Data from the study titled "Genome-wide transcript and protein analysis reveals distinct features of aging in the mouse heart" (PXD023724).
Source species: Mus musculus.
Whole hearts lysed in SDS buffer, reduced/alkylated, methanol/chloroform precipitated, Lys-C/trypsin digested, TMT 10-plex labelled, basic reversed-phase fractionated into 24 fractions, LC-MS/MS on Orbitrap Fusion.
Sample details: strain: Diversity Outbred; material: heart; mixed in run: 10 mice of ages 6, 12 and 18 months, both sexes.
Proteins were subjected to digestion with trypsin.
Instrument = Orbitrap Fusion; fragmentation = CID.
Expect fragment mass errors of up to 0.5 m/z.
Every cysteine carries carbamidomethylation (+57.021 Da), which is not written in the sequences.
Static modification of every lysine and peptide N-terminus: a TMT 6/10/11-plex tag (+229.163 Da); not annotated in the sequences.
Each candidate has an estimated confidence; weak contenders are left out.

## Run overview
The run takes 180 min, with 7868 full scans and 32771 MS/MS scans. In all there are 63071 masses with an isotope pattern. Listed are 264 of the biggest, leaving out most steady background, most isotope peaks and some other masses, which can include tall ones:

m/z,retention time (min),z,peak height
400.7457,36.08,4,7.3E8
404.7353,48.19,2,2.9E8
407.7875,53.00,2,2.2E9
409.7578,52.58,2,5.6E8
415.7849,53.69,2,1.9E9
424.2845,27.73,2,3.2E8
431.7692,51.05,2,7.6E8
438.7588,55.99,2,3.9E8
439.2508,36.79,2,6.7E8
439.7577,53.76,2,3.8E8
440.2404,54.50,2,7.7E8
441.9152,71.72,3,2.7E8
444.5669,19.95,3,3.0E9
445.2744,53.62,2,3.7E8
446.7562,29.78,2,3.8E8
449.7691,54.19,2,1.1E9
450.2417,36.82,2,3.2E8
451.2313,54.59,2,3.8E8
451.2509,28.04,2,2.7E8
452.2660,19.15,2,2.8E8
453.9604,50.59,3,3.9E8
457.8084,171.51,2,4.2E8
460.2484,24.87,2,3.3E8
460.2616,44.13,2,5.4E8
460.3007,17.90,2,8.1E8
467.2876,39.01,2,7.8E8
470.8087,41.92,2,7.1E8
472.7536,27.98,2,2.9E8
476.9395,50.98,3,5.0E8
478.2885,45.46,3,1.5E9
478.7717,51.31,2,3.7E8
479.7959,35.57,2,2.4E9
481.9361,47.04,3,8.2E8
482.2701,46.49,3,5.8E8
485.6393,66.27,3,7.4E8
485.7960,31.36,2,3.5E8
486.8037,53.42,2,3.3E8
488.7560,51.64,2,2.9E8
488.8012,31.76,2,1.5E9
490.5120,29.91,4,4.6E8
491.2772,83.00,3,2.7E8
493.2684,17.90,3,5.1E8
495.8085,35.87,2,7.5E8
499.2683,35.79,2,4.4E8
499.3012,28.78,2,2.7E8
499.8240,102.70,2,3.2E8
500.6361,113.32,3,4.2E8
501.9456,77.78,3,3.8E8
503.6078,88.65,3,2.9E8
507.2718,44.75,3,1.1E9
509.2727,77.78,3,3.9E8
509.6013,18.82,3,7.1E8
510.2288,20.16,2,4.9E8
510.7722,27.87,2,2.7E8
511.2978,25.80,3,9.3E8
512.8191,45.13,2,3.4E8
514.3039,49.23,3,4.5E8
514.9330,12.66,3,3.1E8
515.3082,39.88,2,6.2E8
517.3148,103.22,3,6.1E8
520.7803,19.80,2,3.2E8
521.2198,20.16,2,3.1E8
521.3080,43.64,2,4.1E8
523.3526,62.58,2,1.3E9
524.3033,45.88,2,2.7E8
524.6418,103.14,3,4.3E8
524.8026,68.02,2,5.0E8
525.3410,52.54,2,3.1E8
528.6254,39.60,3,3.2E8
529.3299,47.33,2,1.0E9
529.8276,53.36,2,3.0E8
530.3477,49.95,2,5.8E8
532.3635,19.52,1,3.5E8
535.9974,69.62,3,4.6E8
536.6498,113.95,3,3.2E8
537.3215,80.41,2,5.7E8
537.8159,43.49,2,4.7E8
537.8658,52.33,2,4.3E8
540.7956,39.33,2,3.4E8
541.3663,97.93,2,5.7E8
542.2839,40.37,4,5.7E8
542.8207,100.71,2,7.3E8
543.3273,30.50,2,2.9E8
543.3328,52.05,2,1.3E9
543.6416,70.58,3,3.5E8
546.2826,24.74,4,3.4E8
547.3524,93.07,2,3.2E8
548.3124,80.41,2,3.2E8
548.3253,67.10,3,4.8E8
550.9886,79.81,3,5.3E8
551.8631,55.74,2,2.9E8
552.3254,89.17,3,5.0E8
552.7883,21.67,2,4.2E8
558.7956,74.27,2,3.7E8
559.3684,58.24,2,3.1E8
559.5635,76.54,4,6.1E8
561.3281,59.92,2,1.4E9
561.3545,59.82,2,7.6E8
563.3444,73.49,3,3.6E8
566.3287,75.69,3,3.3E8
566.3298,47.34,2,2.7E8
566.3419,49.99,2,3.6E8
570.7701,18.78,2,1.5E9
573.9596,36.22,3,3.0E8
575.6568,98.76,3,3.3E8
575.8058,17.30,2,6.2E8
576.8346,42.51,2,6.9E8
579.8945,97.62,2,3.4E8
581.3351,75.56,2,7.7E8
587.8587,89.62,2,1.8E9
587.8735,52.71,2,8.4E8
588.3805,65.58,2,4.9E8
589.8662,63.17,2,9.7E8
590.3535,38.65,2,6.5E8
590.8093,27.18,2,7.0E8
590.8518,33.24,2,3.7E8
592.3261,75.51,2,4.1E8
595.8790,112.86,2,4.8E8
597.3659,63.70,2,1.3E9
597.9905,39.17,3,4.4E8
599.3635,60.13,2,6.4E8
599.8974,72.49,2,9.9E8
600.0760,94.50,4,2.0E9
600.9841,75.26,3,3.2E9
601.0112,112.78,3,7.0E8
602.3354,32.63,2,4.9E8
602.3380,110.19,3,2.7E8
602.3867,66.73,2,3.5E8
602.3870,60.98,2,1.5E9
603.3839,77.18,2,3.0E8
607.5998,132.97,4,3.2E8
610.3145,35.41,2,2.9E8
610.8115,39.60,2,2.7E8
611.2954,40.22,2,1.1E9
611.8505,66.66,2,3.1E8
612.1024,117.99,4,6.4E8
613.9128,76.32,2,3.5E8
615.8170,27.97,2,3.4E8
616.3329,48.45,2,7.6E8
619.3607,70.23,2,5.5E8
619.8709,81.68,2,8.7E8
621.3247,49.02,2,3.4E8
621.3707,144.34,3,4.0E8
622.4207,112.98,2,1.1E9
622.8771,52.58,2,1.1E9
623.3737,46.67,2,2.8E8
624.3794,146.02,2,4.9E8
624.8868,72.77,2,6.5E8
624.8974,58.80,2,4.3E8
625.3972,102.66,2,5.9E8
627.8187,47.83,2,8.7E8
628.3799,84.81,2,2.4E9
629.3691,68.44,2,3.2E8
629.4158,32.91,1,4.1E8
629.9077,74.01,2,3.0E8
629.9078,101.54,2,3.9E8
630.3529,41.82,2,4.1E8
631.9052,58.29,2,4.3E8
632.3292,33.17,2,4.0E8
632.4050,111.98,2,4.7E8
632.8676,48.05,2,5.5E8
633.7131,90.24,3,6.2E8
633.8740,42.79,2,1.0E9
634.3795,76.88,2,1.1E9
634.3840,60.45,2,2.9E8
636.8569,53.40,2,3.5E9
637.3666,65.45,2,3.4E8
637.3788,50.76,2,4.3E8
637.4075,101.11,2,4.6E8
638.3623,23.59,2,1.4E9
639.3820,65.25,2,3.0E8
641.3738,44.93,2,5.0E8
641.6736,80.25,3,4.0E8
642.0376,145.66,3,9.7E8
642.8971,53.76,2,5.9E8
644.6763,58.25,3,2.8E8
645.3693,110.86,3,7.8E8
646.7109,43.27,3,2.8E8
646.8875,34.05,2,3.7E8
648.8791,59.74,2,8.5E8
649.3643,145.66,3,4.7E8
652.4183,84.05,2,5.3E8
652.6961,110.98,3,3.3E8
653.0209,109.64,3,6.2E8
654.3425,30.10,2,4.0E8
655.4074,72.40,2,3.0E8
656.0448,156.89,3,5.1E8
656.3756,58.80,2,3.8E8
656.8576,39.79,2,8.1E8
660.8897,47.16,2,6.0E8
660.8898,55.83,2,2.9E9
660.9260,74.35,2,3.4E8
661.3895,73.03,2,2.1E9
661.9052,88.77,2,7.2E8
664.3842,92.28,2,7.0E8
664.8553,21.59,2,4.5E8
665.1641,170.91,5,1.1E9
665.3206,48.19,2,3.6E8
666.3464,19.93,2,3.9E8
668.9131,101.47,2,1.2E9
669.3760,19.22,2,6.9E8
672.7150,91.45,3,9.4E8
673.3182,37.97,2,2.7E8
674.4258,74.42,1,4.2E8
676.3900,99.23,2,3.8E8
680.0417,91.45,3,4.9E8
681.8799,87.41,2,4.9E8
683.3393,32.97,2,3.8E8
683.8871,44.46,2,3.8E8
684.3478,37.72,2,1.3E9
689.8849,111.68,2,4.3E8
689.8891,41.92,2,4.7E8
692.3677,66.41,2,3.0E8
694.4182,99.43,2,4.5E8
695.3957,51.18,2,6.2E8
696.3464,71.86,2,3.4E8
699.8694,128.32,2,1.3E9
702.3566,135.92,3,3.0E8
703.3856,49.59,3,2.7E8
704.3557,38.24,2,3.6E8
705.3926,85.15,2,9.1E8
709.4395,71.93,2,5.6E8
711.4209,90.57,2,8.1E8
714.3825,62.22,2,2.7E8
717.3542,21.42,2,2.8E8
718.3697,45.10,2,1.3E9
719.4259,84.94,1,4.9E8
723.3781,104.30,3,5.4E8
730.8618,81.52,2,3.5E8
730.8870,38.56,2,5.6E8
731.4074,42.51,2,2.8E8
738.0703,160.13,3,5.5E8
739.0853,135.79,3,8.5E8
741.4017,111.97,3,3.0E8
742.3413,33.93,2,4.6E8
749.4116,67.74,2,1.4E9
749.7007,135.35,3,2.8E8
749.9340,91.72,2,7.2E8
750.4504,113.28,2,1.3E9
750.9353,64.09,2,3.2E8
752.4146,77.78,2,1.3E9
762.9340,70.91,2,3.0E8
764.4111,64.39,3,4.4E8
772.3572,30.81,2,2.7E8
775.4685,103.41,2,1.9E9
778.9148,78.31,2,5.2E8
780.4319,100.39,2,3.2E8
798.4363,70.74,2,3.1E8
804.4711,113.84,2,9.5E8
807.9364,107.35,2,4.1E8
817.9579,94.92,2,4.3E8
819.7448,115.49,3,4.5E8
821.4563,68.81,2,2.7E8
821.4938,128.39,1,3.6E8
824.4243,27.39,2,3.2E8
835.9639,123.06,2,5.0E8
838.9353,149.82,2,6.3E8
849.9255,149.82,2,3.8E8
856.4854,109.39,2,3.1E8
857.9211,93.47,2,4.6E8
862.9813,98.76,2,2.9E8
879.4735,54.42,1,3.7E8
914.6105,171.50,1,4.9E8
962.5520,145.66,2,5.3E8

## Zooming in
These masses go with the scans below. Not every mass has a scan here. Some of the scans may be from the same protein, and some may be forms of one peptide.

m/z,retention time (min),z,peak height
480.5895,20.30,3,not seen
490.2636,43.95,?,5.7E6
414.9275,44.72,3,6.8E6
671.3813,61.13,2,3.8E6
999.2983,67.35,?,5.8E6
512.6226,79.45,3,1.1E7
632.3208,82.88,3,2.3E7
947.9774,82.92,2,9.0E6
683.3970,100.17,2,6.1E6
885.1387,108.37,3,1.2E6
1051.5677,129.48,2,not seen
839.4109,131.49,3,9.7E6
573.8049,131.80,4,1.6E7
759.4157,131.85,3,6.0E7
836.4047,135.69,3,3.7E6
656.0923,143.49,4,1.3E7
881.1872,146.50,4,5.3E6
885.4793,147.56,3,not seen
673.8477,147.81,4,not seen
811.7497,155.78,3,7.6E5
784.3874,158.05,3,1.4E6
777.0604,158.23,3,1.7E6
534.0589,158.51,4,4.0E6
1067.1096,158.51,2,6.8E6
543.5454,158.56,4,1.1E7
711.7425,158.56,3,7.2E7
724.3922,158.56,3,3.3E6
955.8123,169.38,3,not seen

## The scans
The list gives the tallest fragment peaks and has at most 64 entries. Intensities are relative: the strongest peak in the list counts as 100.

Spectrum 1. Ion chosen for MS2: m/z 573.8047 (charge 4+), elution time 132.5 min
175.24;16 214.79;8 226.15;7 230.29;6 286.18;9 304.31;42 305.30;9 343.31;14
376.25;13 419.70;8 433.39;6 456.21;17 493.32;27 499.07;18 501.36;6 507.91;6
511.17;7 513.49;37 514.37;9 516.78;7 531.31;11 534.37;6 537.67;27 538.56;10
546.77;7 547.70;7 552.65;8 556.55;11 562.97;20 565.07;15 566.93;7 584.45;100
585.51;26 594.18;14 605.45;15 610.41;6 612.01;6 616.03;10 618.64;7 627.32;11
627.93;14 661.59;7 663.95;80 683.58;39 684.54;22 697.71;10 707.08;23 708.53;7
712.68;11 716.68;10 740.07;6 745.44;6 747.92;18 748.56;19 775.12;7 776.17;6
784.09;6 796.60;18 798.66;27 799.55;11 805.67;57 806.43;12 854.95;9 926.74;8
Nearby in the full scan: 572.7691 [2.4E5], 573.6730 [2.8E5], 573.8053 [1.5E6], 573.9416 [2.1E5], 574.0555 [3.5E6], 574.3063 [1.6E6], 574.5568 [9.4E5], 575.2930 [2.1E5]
ID: not identified

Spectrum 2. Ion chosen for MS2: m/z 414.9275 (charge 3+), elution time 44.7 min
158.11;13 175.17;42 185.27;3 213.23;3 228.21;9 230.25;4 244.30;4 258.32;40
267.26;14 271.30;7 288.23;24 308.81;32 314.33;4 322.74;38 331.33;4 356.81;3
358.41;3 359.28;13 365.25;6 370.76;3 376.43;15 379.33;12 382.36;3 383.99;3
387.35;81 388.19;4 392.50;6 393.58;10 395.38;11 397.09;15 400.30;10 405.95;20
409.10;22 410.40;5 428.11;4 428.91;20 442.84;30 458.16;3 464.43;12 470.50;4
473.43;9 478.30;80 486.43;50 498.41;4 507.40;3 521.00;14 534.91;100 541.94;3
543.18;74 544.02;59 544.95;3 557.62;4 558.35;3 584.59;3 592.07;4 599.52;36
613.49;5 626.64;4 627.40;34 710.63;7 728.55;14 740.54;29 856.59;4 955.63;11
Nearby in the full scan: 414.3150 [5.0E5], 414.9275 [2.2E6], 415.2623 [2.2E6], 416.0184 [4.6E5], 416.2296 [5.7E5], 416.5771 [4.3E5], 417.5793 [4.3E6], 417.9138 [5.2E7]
ID: ERELVVLR
Posterior probability: 99%
Runners-up: none close
Ion assignments: y1 at 175.17, y2 at 288.23, y3 at 387.35, y4 at 486.43, y5 at 599.52, y6 at 728.55, y7(2+) at 442.84, b1 at 359.28, b2(2+) at 258.32, b3(2+) at 322.74, b4(2+) at 379.33, b5 at 856.59, b5(2+) at 428.91, b6 at 955.63, b6(2+) at 478.30, b7(2+) at 534.91, y1-NH3 at 158.11, y2-NH3 at 271.30, b2-NH3 at 498.41, b3-NH3 at 627.40, a1 at 331.33, parent-H2O(3+) at 409.10, y3+i at 388.19

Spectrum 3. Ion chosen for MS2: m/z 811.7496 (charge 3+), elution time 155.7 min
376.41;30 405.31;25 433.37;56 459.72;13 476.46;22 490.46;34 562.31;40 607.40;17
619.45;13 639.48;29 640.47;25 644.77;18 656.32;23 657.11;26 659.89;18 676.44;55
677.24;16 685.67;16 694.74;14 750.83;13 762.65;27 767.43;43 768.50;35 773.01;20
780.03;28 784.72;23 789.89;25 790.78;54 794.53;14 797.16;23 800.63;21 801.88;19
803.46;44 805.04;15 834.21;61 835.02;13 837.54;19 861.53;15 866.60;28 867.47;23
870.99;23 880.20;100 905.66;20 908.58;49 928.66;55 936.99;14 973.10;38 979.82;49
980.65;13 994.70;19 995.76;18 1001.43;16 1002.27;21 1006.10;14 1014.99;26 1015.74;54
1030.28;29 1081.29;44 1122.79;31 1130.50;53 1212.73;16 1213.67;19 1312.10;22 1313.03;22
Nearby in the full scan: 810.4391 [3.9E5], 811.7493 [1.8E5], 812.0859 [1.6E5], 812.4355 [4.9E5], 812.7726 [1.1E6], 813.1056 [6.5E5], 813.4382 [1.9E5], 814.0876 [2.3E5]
ID: TLGQEFSGYVQQVQYAMVR
Posterior probability: 90%
Runners-up: none close
Ion assignments: y3 at 405.31, y4 at 476.46, y5 at 639.48, y6 at 767.43, y7 at 866.60, y8 at 994.70, y9 at 1122.79, b6 at 905.66, b9 at 1212.73, b10(2+) at 656.32, b12(2+) at 784.72, b13(2+) at 834.21, b15(2+) at 979.82, b16(2+) at 1014.99, b18(2+) at 1130.50

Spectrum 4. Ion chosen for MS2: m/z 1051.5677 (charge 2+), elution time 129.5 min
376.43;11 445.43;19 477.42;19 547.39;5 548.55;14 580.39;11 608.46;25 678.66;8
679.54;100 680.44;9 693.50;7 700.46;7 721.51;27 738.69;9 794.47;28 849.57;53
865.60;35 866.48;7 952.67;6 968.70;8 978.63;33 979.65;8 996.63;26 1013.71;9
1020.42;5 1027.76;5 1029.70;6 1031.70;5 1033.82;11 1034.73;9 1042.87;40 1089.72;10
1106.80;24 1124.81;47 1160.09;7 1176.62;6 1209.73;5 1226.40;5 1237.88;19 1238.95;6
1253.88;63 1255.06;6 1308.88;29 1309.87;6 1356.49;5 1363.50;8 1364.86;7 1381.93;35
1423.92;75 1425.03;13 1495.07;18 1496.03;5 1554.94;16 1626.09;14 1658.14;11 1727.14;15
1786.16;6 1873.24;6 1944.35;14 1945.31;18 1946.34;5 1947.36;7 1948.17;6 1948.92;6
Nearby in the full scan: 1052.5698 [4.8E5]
ID: SQYLQFQLADMATK
Posterior probability: 99%
Runners-up: none close
Ion assignments: y1 at 376.43, y2 at 477.42, y3 at 548.55, y4 at 679.54, y5 at 794.47, y6 at 865.60, y7 at 978.63, y8 at 1106.80, y9 at 1253.88, y10 at 1381.93, y11 at 1495.07, y12 at 1658.14, y13 at 1786.16, b2 at 445.43, b3 at 608.46, b4 at 721.51, b5 at 849.57, b6 at 996.63, b7 at 1124.81, b8 at 1237.88, b9 at 1308.88, b10 at 1423.92, b11 at 1554.94, b12 at 1626.09, b13 at 1727.14, y8-NH3 at 1089.72, y10-NH3 at 1364.86, a3 at 580.39, a4 at 693.50, a6 at 968.70, parent-H2O(2+) at 1042.87, y4+i at 680.44, y6+i at 866.48, b8+i at 1238.95, y9+i at 1255.06, b9+i at 1309.87, b10+i at 1425.03, y11+i at 1496.03

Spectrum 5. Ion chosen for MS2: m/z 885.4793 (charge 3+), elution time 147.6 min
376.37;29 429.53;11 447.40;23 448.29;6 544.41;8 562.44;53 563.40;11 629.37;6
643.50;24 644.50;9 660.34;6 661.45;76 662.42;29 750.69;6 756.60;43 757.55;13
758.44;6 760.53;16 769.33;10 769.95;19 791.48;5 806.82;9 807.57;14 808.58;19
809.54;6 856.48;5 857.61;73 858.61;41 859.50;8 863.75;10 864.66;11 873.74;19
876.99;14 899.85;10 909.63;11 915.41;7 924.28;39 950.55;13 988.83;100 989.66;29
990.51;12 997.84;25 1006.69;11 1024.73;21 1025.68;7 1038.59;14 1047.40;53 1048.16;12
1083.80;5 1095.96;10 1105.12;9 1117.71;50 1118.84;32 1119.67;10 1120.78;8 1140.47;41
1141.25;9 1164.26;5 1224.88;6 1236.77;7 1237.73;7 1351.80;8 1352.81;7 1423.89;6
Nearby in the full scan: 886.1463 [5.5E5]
ID: VSQVLTPYPSESLDTFVDAK
Posterior probability: 99%
Runners-up: none close
Ion assignments: y1 at 376.37, y2 at 447.40, y3 at 562.44, y4 at 661.45, y5 at 808.58, y6 at 909.63, y7 at 1024.73, y9 at 1224.88, y12(2+) at 769.33, y14(2+) at 899.85, b4 at 643.50, b5 at 756.60, b6 at 857.61, b8 at 1117.71, b14(2+) at 873.74, b15(2+) at 924.28, b17(2+) at 1047.40, b19(2+) at 1140.47, y5-NH3 at 791.48, y11-NH3 at 1423.89, y12-H2O(2+) at 760.53, b12-H2O(2+) at 750.69, b14-H2O(2+) at 864.66, b16-H2O(2+) at 988.83, b6(2+) or y2-H2O at 429.53, b16(2+) or y16-H2O(2+) at 997.84, y16(2+) or y7-H2O at 1006.69, y2+i at 448.29, y3+i at 563.40, y4+i at 662.42, b5+i at 757.55, y5+i at 809.54, b6+i at 858.61, y7+i at 1025.68, b8+i at 1118.84

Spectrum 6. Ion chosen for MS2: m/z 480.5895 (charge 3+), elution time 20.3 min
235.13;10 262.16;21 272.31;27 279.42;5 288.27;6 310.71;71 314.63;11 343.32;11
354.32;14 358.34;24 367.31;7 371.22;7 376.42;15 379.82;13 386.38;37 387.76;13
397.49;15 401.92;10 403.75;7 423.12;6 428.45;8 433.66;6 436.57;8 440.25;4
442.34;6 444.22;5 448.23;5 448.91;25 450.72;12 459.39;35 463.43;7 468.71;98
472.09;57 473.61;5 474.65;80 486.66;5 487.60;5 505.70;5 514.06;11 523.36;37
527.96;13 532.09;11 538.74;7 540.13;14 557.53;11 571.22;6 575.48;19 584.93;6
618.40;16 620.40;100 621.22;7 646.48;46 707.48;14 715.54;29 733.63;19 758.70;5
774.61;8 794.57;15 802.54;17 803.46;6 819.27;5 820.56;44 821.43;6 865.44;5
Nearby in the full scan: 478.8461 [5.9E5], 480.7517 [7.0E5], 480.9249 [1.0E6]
ID: MITASSPHNPR
Posterior probability: 99%
Runners-up: none close
Ion assignments: y2 at 272.31, y3 at 386.38, y4 at 523.36, y5 at 620.40, y5(2+) at 310.71, y6 at 707.48, y6(2+) at 354.32, y7 at 794.57, b3 at 575.48, b4 at 646.48, b5 at 733.63, b5(2+) at 367.31, b6 at 820.56, b7(2+) at 459.39, b8(2+) at 527.96, b9(2+) at 584.93, b3-H2O at 557.53, b5-H2O at 715.54, b5-H2O(2+) at 358.34, b6-H2O at 802.54, b6-H2O(2+) at 401.92, y5+i at 621.22, b6-H2O+i at 803.46, b6+i at 821.43

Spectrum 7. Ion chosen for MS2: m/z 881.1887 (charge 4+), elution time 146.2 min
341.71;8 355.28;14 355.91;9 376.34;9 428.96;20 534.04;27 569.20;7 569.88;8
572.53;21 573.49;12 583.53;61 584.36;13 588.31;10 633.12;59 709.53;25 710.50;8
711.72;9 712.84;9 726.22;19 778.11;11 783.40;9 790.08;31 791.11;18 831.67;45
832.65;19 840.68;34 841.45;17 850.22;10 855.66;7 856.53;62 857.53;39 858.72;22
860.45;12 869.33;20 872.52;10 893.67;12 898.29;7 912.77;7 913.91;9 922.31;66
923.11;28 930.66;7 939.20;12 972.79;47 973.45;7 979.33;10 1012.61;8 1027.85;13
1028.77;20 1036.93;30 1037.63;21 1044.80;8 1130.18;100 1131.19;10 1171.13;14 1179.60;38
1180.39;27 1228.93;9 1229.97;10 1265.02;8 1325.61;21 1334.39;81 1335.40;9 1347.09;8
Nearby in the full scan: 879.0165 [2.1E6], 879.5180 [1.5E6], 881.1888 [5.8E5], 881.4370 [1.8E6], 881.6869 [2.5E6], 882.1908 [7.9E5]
ID: LNDHFPLVVWQTGSGTQTNMNVNEVISNR with a sodium ion in place of a proton (+21.982 Da) (unlocalised)
Posterior probability: 90%
Runners-up: none close
Ion assignments: y3 at 376.34, y5 at 588.31, y15(2+) at 850.22, y16(2+) at 893.67, y17(2+) at 922.31, y18(2+) at 972.79, y19(2+) at 1036.93, b3 at 572.53, b4 at 709.53, b4(2+) at 355.28, b5 at 856.53, b5(2+) at 428.96, b8(2+) at 583.53, b9 at 1265.02, b9(2+) at 633.12, b10(2+) at 726.22, b11(2+) at 790.08, b12(2+) at 840.68, b13(2+) at 869.33, b14(2+) at 912.77, b7(2+) or y9(2+) at 534.04, y22(2+) or b20(2+) at 1228.93, b4+i at 710.50, b5+i at 857.53

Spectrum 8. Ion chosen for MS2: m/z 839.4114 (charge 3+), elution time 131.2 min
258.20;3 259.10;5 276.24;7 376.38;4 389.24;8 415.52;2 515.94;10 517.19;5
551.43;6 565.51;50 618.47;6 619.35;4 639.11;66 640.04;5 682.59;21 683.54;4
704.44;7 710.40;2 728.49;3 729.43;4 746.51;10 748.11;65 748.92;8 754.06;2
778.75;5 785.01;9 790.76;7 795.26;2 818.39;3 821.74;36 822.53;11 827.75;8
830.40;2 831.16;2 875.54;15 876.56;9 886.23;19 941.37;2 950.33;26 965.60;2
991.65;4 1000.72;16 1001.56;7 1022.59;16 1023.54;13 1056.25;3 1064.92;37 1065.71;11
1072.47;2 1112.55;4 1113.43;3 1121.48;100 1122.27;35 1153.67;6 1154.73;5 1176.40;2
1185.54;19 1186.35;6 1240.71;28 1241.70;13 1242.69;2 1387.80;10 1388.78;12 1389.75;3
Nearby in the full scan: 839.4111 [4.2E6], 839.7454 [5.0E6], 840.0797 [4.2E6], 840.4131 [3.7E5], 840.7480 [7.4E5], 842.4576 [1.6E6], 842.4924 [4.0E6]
ID: RIEGGSSNVFSMFEQTQIQE
Posterior probability: 99%
Runners-up: none close
Ion assignments: y2 at 276.24, y3 at 389.24, y5 at 618.47, y6 at 746.51, y7 at 875.54, y8 at 1022.59, y9 at 1153.67, y10 at 1240.71, y11 at 1387.80, b6(2+) at 415.52, b8(2+) at 515.94, b9(2+) at 565.51, b10(2+) at 639.11, b11(2+) at 682.59, b12(2+) at 748.11, b13(2+) at 821.74, b14(2+) at 886.23, b15(2+) at 950.33, b16(2+) at 1000.72, b17(2+) at 1064.92, b18(2+) at 1121.48, b19(2+) at 1185.54, y2-H2O at 258.20, y6-H2O at 728.49, y6-NH3 at 729.43, b16-H2O(2+) at 991.65, y7+i at 876.56, y8+i at 1023.54, y9+i at 1154.73, y10+i at 1241.70

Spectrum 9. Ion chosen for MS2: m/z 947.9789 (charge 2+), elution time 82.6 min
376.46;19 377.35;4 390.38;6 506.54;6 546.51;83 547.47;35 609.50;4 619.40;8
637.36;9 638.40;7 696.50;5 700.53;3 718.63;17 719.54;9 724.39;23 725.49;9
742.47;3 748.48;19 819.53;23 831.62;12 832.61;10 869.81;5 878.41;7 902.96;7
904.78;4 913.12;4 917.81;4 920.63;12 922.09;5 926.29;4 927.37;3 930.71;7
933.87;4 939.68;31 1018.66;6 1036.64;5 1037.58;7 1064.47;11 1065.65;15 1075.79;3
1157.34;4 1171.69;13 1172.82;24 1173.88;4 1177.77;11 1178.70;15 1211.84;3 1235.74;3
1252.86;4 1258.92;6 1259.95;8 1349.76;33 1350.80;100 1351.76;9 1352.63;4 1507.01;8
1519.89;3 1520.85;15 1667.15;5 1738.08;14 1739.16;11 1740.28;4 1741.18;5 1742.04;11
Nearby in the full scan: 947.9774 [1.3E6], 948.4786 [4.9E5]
ID: CSCSPGWIGDGIK
Posterior probability: 99%
Runners-up: none close
Ion assignments: y1 at 376.46, y3 at 546.51, y5 at 718.63, y6 at 831.62, y9 at 1171.69, y10 at 1258.92, b1 at 390.38, b3 at 637.36, b4 at 724.39, b6 at 878.41, b7 at 1064.47, b8 at 1177.77, b10 at 1349.76, b12 at 1519.89, y5-H2O at 700.53, b3-H2O at 619.40, a3 at 609.50, a4 at 696.50, a7 at 1036.64, y1+i at 377.35, y3+i at 547.47, y5+i at 719.54, b4+i at 725.49

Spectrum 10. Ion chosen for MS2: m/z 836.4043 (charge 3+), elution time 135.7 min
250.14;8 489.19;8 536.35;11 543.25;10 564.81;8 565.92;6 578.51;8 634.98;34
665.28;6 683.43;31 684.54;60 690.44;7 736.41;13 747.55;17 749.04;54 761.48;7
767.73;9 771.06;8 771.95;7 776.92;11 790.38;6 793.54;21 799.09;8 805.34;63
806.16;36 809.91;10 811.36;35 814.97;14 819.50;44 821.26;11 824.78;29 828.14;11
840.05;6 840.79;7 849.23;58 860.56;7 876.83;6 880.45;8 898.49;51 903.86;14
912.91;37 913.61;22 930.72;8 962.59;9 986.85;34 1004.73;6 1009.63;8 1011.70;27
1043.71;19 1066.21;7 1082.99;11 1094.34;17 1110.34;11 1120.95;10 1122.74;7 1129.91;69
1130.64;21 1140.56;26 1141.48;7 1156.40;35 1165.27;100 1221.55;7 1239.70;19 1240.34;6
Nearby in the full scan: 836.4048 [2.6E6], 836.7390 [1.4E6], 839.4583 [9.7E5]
ID: FEALAAHDALVELSGAM[Oxidation]NTAAC
Posterior probability: 99%
Runners-up: none close
Ion assignments: y2 at 250.14, y5 at 536.35, y6 at 683.43, y8 at 811.36, y9 at 898.49, y10 at 1011.70, y11 at 1140.56, y12 at 1239.70, y21(2+) at 1066.21, b4 at 690.44, b8(2+) at 543.25, b9(2+) at 578.51, b10(2+) at 634.98, b11(2+) at 684.54, b12(2+) at 749.04, b13(2+) at 805.34, b14(2+) at 849.23, b16(2+) at 912.91, b17(2+) at 986.85, b18(2+) at 1043.71, b19(2+) at 1094.34, b20(2+) at 1129.91, b21(2+) at 1165.27, y6-H2O at 665.28, y7-H2O at 736.41, y9-H2O at 880.45, b14-H2O(2+) at 840.05, b21-H2O(2+) at 1156.40, y11+i at 1141.48

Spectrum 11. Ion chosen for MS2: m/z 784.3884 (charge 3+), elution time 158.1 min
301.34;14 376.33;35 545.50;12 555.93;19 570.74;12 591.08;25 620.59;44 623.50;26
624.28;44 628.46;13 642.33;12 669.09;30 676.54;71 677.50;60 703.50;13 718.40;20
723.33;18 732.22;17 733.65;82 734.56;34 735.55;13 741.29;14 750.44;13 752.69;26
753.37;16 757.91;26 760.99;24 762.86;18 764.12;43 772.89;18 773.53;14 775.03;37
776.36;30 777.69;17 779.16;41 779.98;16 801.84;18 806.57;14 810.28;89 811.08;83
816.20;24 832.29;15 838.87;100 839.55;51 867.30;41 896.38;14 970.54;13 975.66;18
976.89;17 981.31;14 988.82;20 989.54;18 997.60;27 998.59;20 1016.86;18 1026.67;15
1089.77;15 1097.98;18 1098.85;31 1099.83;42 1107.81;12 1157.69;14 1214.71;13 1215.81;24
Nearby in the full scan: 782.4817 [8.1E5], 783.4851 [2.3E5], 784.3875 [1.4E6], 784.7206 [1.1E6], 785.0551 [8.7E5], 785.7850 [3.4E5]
ID: ALFDFNGNDEEDLPFK with a sodium ion in place of a proton (+21.982 Da); the site is not settled
Posterior probability: 25%
Runners-up: none close
Ion assignments: y1 at 376.33, y3 at 620.59, y4 at 733.65, y12(2+) at 838.87, y13(2+) at 896.38, b1 at 301.34, b4 at 676.54, b11(2+) at 752.69, b12(2+) at 810.28, b15(2+) at 988.82, y4+i at 734.56

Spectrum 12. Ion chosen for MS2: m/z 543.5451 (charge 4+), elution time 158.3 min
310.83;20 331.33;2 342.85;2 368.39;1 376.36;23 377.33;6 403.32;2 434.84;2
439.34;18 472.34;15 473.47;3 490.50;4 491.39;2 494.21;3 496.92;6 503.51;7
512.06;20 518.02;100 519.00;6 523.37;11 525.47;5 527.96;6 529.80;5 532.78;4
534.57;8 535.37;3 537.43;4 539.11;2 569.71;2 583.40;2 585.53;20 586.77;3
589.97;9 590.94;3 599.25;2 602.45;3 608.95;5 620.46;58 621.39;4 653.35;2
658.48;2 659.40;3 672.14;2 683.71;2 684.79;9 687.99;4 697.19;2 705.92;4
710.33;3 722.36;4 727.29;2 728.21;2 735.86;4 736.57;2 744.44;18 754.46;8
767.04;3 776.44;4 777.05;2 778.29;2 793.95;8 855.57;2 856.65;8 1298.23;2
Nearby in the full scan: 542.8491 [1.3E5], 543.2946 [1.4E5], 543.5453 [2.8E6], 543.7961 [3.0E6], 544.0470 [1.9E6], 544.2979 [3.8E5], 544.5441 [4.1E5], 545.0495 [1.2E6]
ID: EILVGDVGATITDPFK plus a calcium ion in place of two protons (+37.947 Da), site not determined
Posterior probability: 90%
Runners-up: none close
Ion assignments: y1 at 376.36, y2 at 523.37, y3 at 620.46, y3(2+) at 310.83, y9(2+) at 608.95, y10(2+) at 658.48, y12(2+) at 744.44, y13(2+) at 793.95, b2 at 472.34, b3 at 585.53, b4 at 684.79, b6 at 856.65, b13(2+) at 776.44, y3-H2O at 602.45, a1 at 331.33, y1+i at 377.33, b2+i at 473.47, y3+i at 621.39

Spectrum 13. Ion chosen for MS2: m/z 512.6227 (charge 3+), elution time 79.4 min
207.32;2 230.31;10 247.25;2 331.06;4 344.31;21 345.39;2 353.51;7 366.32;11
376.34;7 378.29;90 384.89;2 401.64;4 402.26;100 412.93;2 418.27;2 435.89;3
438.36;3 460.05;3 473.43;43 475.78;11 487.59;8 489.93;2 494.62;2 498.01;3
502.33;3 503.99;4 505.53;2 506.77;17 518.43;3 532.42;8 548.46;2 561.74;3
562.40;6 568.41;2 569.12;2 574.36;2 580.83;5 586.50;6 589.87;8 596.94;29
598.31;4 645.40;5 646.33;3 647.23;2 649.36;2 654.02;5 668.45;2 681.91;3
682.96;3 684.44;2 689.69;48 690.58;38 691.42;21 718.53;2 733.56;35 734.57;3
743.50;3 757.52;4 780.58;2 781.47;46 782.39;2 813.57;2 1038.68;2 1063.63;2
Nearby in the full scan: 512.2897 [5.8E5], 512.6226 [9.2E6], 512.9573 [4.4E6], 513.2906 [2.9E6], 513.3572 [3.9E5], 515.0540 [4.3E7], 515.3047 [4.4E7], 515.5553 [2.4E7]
ID: NPPQDFLPK and a sodium ion in place of a proton (+21.982 Da), position not fixed by the fragments
Posterior probability: 90%
Runners-up: none close
Ion assignments: y1 at 376.34, y2 at 473.43, y3 at 586.50, y4 at 733.56, y5(2+) at 435.89, y7(2+) at 548.46, y8(2+) at 596.94, b1 at 344.31, b5(2+) at 402.26, b6(2+) at 475.78, b7 at 1063.63, b7(2+) at 532.42, b8(2+) at 580.83, parent-H2O(3+) at 506.77, y4+i at 734.57

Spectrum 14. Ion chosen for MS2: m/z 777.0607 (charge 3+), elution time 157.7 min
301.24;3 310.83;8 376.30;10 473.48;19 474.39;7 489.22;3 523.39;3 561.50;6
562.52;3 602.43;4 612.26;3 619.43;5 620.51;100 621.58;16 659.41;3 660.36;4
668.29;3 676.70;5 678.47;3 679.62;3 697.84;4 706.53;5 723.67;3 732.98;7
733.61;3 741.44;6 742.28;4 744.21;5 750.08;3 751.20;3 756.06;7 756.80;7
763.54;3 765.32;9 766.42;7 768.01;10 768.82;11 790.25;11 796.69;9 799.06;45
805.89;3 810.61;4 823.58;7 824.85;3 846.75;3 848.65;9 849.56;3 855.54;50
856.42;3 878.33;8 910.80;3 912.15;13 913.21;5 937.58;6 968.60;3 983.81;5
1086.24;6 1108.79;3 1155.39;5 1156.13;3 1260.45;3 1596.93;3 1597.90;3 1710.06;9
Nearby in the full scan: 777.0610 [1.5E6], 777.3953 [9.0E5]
ID: ALFDFNGNDEEDLPFK
Posterior probability: 99%
Runners-up: none close
Ion assignments: y1 at 376.30, y2 at 523.39, y3 at 620.51, y3(2+) at 310.83, y4 at 733.61, y5 at 848.65, b1 at 301.24, b3 at 561.50, b5 at 823.58, b6 at 937.58, b8 at 1108.79, b11(2+) at 741.44, b12 at 1596.93, b12(2+) at 799.06, b13 at 1710.06, b13(2+) at 855.54, b12-H2O(2+) at 790.25, b15-H2O(2+) at 968.60, b3+i at 562.52, y3+i at 621.58, y5+i at 849.56, b12+i at 1597.90

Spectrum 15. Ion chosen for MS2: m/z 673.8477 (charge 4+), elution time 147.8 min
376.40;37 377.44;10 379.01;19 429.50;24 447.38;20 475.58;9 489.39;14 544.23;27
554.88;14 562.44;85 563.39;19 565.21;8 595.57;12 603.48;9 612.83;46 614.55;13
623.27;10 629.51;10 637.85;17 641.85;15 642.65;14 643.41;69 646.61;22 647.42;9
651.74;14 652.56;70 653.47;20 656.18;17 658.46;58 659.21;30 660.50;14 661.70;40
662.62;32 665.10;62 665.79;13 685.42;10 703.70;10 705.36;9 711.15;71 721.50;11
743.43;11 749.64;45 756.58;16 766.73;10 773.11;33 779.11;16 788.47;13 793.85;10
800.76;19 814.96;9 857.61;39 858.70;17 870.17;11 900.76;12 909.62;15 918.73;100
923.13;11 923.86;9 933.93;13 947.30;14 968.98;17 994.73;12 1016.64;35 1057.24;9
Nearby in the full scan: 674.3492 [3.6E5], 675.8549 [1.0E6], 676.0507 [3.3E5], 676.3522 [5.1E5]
Relative to scan 5, this peptide measures about 37.95 Da heavier. Recurring here: that scan's b4, b5, b6, y1, y2, y3 and y6. Moved by the same mass, divided by the ion's charge: that scan's y12(2+) to 788.47, y14(2+) to 918.73.
ID: VSQVLTPYPSESLDTFVDAK plus a calcium ion in place of two protons (+37.947 Da), site not determined
Posterior probability: 90%
Runners-up: none close
Ion assignments: y1 at 376.40, y2 at 447.38, y3 at 562.44, y6 at 909.62, y12(2+) at 788.47, y13(2+) at 870.17, y14(2+) at 918.73, y15(2+) at 968.98, b4 at 643.41, b5 at 756.58, b6 at 857.61, b16(2+) at 1016.64, b17-H2O(2+) at 1057.24, y1+i at 377.44, y3+i at 563.39, b6+i at 858.70

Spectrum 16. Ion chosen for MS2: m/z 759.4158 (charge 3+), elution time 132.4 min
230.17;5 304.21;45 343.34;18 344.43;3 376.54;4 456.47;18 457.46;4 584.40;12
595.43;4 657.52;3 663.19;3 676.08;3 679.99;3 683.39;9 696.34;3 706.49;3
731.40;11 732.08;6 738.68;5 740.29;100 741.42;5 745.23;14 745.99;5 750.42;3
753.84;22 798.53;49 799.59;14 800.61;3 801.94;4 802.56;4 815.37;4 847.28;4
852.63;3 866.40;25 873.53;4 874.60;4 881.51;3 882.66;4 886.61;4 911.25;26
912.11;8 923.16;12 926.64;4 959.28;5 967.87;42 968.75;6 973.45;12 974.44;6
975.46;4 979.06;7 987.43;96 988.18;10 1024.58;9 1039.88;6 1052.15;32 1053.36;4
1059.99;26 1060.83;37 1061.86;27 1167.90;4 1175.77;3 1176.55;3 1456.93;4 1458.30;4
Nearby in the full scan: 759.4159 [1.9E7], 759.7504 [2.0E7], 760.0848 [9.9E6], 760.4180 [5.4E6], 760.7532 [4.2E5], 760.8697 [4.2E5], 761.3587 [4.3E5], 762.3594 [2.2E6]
ID: no confident match

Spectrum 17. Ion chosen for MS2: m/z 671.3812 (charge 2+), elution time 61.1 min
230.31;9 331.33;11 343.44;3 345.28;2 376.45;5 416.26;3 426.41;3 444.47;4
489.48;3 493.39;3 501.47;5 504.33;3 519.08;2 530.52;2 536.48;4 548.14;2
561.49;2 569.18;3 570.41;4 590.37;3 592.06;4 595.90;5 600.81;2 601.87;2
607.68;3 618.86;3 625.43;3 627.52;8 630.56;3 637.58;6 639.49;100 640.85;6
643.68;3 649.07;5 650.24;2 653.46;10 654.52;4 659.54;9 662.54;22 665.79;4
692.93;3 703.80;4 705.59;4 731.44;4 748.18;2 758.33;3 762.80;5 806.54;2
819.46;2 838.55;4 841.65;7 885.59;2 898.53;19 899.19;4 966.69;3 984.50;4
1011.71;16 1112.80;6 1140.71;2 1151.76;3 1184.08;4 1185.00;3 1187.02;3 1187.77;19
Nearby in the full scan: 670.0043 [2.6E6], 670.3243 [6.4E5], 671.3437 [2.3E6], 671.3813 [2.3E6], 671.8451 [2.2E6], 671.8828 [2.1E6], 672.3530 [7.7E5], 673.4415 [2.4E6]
ID: TIGGFTCK
Posterior probability: 95%
Runners-up: none close
Ion assignments: y1 at 376.45, y2 at 536.48, y3 at 637.58, y5 at 841.65, y6 at 898.53, y7 at 1011.71, b1 at 331.33, b2 at 444.47, b3 at 501.47, b5 at 705.59, b6 at 806.54, b7 at 966.69, b2-H2O at 426.41, a4 at 530.52, parent-H2O(2+) at 662.54

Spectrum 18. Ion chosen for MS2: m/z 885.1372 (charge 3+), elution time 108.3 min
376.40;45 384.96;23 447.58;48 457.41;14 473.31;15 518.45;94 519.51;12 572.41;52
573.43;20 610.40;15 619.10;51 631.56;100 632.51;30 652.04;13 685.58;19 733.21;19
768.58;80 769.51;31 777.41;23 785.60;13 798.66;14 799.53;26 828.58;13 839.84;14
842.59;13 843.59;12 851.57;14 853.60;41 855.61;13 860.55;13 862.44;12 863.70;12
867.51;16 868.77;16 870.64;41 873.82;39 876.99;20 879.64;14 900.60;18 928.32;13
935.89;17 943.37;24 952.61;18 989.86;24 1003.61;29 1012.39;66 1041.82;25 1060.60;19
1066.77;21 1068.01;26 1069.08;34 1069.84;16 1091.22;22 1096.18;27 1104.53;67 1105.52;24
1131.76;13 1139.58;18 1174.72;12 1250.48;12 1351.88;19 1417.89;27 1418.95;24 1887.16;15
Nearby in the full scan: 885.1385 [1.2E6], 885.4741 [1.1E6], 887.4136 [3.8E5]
ID: GGIDINTCNQN[Deamidated]GLNALHLAAK
Posterior probability: 95%
Runners-up: none close
Ion assignments: y1 at 376.40, y2 at 447.58, y3 at 518.45, y4 at 631.56, y5 at 768.58, y5(2+) at 384.96, y7 at 952.61, y8 at 1066.77, y10(2+) at 619.10, y11 at 1351.88, y15(2+) at 928.32, y17(2+) at 1041.82, y18(3+) at 733.21, b3 at 457.41, b4 at 572.41, b5 at 685.58, b6 at 799.53, b7 at 900.60, b8 at 1060.60, b9 at 1174.72, b10(2+) at 652.04, b11 at 1417.89, b14(2+) at 851.57, b17(2+) at 1012.39, b19(2+) at 1104.53, b20(2+) at 1139.58, y6-H2O at 863.70, b13-H2O(2+) at 785.60, b14-H2O(2+) at 842.59, parent-H2O(3+) at 879.64, y3+i at 519.51, b4+i at 573.43, y4+i at 632.51, y5+i at 769.51, b11+i at 1418.95

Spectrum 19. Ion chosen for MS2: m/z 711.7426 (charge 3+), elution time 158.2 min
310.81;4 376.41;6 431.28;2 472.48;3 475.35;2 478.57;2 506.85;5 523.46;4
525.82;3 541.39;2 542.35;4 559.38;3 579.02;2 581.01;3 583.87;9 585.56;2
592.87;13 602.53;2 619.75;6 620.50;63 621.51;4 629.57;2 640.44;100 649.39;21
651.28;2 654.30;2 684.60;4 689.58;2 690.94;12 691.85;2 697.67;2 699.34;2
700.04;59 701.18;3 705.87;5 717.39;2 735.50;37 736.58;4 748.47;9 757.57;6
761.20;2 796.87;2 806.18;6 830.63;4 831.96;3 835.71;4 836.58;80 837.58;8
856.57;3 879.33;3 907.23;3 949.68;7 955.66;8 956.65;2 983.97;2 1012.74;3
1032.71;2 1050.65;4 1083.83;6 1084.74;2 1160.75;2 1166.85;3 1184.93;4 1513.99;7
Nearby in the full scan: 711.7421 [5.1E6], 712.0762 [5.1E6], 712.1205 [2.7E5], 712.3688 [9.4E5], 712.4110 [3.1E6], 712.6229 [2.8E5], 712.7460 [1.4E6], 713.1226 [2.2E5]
Relative to scan 12, the neutral mass is about 37.95 Da lighter. Shared peaks include scan 12's b2, b4, b6, y1, y2, y3 and y3(2+). Shifted by that mass, divided by the ion's charge: scan 12's b13(2+) to 757.57.
ID: EILVGDVGATITDPFK
Posterior probability: 99%
Runners-up: none close
Ion assignments: y1 at 376.41, y2 at 523.46, y3 at 620.50, y3(2+) at 310.81, y4 at 735.50, y5 at 836.58, y6 at 949.68, y6(2+) at 475.35, y7 at 1050.65, y7(2+) at 525.82, b2 at 472.48, b4 at 684.60, b6 at 856.57, b7 at 955.66, b8 at 1012.74, b8(2+) at 506.85, b9 at 1083.83, b9(2+) at 542.35, b10(2+) at 592.87, b11(2+) at 649.39, b12(2+) at 700.04, b13 at 1513.99, b13(2+) at 757.57, b14(2+) at 806.18, y9-H2O at 1160.75, y9-H2O(2+) at 581.01, b10-H2O at 1166.85, b10-H2O(2+) at 583.87, b11-H2O(2+) at 640.44, b12-H2O(2+) at 690.94, b13-H2O(2+) at 748.47, parent-H2O(3+) at 705.87, y3+i at 621.51, y4+i at 736.58, y5+i at 837.58, b7+i at 956.65, b9+i at 1084.74

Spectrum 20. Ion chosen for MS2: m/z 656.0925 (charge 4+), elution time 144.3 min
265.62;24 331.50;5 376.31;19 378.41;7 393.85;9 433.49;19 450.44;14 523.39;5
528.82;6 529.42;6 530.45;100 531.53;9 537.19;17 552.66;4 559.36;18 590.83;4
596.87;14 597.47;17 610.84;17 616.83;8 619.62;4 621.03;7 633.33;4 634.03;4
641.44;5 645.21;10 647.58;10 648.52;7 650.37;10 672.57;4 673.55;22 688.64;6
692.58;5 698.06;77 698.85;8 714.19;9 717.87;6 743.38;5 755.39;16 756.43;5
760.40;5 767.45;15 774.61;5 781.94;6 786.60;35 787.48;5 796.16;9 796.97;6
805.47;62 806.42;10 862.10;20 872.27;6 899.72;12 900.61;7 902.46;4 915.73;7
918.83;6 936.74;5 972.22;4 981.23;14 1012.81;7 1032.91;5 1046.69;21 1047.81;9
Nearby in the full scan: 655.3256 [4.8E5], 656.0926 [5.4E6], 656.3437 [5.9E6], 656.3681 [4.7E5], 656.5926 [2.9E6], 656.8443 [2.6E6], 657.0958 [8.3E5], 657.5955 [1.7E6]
ID: SGLGELILPENEPGSSIMPGK + a calcium ion in place of two protons (+37.947 Da) (site open)
Posterior probability: 90%
Runners-up: none close
Ion assignments: y1 at 376.31, y2 at 433.49, y3 at 530.45, y5 at 774.61, y13(2+) at 805.47, y14(2+) at 862.10, y15(2+) at 918.83, b5 at 673.55, b6 at 786.60, b6(2+) at 393.85, b7 at 899.72, b7(2+) at 450.44, b8 at 1012.81, b17(2+) at 981.23, b18(2+) at 1046.69, y3+i at 531.53, b6+i at 787.48, b7+i at 900.61

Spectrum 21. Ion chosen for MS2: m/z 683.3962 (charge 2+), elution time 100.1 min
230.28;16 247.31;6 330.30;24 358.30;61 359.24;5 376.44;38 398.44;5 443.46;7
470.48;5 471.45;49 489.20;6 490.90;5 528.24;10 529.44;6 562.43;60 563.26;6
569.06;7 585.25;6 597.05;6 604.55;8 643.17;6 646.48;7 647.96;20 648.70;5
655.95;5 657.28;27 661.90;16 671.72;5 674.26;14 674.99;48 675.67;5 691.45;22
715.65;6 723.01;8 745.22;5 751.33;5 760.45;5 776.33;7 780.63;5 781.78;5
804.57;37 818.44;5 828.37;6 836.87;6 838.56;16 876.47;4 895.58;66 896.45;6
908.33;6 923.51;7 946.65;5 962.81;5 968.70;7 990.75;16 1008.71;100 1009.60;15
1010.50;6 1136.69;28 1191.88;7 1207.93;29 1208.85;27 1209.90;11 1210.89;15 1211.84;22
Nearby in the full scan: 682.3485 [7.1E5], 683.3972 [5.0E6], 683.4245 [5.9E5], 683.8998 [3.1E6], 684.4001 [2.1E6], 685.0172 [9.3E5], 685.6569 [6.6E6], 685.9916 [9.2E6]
ID: QLGFEWK
Posterior probability: 99%
Runners-up: none close
Ion assignments: y1 at 376.44, y2 at 562.43, y3 at 691.45, y4 at 838.56, y5 at 895.58, y6 at 1008.71, b1 at 358.30, b2 at 471.45, b3 at 528.24, b5 at 804.57, a1 at 330.30, a2 at 443.46, b6 or y6-H2O at 990.75, y2+i at 563.26, y5+i at 896.45, y6+i at 1009.60

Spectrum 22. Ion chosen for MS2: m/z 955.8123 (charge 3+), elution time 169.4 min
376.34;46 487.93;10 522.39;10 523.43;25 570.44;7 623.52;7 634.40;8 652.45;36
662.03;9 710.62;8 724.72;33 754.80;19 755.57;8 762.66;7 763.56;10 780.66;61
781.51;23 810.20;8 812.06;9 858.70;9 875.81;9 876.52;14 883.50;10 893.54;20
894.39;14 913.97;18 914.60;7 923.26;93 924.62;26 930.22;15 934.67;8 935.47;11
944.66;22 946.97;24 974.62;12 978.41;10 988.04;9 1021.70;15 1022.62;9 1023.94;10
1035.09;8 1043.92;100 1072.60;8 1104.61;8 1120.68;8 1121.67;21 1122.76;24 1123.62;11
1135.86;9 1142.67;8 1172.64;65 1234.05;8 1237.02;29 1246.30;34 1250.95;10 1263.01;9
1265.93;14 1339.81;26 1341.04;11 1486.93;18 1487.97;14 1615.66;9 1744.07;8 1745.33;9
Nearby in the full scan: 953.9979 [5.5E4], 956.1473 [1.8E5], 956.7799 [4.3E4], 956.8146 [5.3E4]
ID: IEGGSSN[Deamidated]VFSMFEQTQIQEFK
Posterior probability: 85%
Runners-up: none close
Ion assignments: y1 at 376.34, y2 at 523.43, y3 at 652.45, y4 at 780.66, y5 at 893.54, y6 at 1021.70, y7 at 1122.76, y13(2+) at 946.97, b8 at 974.62, b8(2+) at 487.93, b9 at 1121.67, b11 at 1339.81, b12 at 1486.93, b15(2+) at 923.26, b17(2+) at 1043.92, y3-H2O at 634.40, y4-H2O at 762.66, y4-NH3 at 763.56, y5-NH3 at 876.52, b9-NH3 at 1104.61, y4+i at 781.51, y5+i at 894.39, y6+i at 1022.62, y7+i at 1123.62, b12+i at 1487.97

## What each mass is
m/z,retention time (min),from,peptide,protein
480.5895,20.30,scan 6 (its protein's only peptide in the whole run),MITASSPHNPR,Rnls (rests on one peptide)
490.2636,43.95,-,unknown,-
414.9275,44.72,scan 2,ERELVVLR,Ank2
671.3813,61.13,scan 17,TIGGFTCK,Fbn1 (or a close relative)
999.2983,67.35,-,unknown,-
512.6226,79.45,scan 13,"NPPQDFLPK, carrying a sodium ion in place of a proton (+21.982 Da) at an undetermined site",Apool
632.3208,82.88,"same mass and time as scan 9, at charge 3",CSCSPGWIGDGIK,Fbn1
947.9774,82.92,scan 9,CSCSPGWIGDGIK,Fbn1
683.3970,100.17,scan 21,QLGFEWK,Prkaa2
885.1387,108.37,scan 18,GGIDINTCNQN[Deamidated]GLNALHLAAK,Ank2
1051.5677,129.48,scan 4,SQYLQFQLADMATK,Acad8
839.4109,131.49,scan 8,RIEGGSSNVFSMFEQTQIQE,Myl2
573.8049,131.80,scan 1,unknown,-
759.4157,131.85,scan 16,unknown,-
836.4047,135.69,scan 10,FEALAAHDALVELSGAM[Oxidation]NTAAC,Fh
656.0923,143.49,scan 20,"SGLGELILPENEPGSSIMPGK plus a calcium ion in place of two protons (+37.947 Da), site not determined",Fh
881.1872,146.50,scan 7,LNDHFPLVVWQTGSGTQTNMNVNEVISNR with a sodium ion in place of a proton (+21.982 Da) (unlocalised),Fh
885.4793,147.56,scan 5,VSQVLTPYPSESLDTFVDAK,Ttn
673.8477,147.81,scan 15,VSQVLTPYPSESLDTFVDAK with a calcium ion in place of two protons (+37.947 Da) (unlocalised),Ttn
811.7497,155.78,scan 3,TLGQEFSGYVQQVQYAMVR,Fh
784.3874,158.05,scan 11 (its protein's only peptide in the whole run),"ALFDFNGNDEEDLPFK plus a sodium ion in place of a proton (+21.982 Da), site not determined (only a guess)","Crk, if the peptide is right (rests on one peptide)"
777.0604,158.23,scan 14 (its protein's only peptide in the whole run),ALFDFNGNDEEDLPFK,Crk (rests on one peptide)
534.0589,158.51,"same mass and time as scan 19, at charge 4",EILVGDVGATITDPFK,Dstn
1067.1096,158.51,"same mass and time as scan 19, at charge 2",EILVGDVGATITDPFK,Dstn
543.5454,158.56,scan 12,EILVGDVGATITDPFK with a calcium ion in place of two protons (+37.947 Da); the site is not settled,Dstn
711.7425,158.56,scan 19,EILVGDVGATITDPFK,Dstn
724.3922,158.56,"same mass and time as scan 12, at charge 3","EILVGDVGATITDPFK plus a calcium ion in place of two protons (+37.947 Da), site not determined",Dstn
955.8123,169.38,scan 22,IEGGSSN[Deamidated]VFSMFEQTQIQEFK,Myl2

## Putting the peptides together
- Scans 2 and 18: 2 peptides of Ankyrin-2 (Ank2, Q8C8R3). These scans cover residues 53-73 and 1058-1065 of its 3898 residues.
- Scans 3, 7, 10 and 20: 4 peptides of Fumarate hydratase, mitochondrial (Fh, P97807). These scans cover residues 129-157, 240-258, 309-330 and 348-368 of its 507 residues.
- Scans 8 and 22: 2 peptides of Myosin regulatory light chain 2, ventricular/cardiac muscle isoform (Myl2, P51667). These scans cover residues 9-30 of its 166 residues.
- Scans 9 and 17: 2 peptides of Fibrillin-1 (Fbn1, Q61554). These scans cover residues 1350-1362 and 2505-2512 of its 2873 residues. 1 of the peptides could also come from a close relative.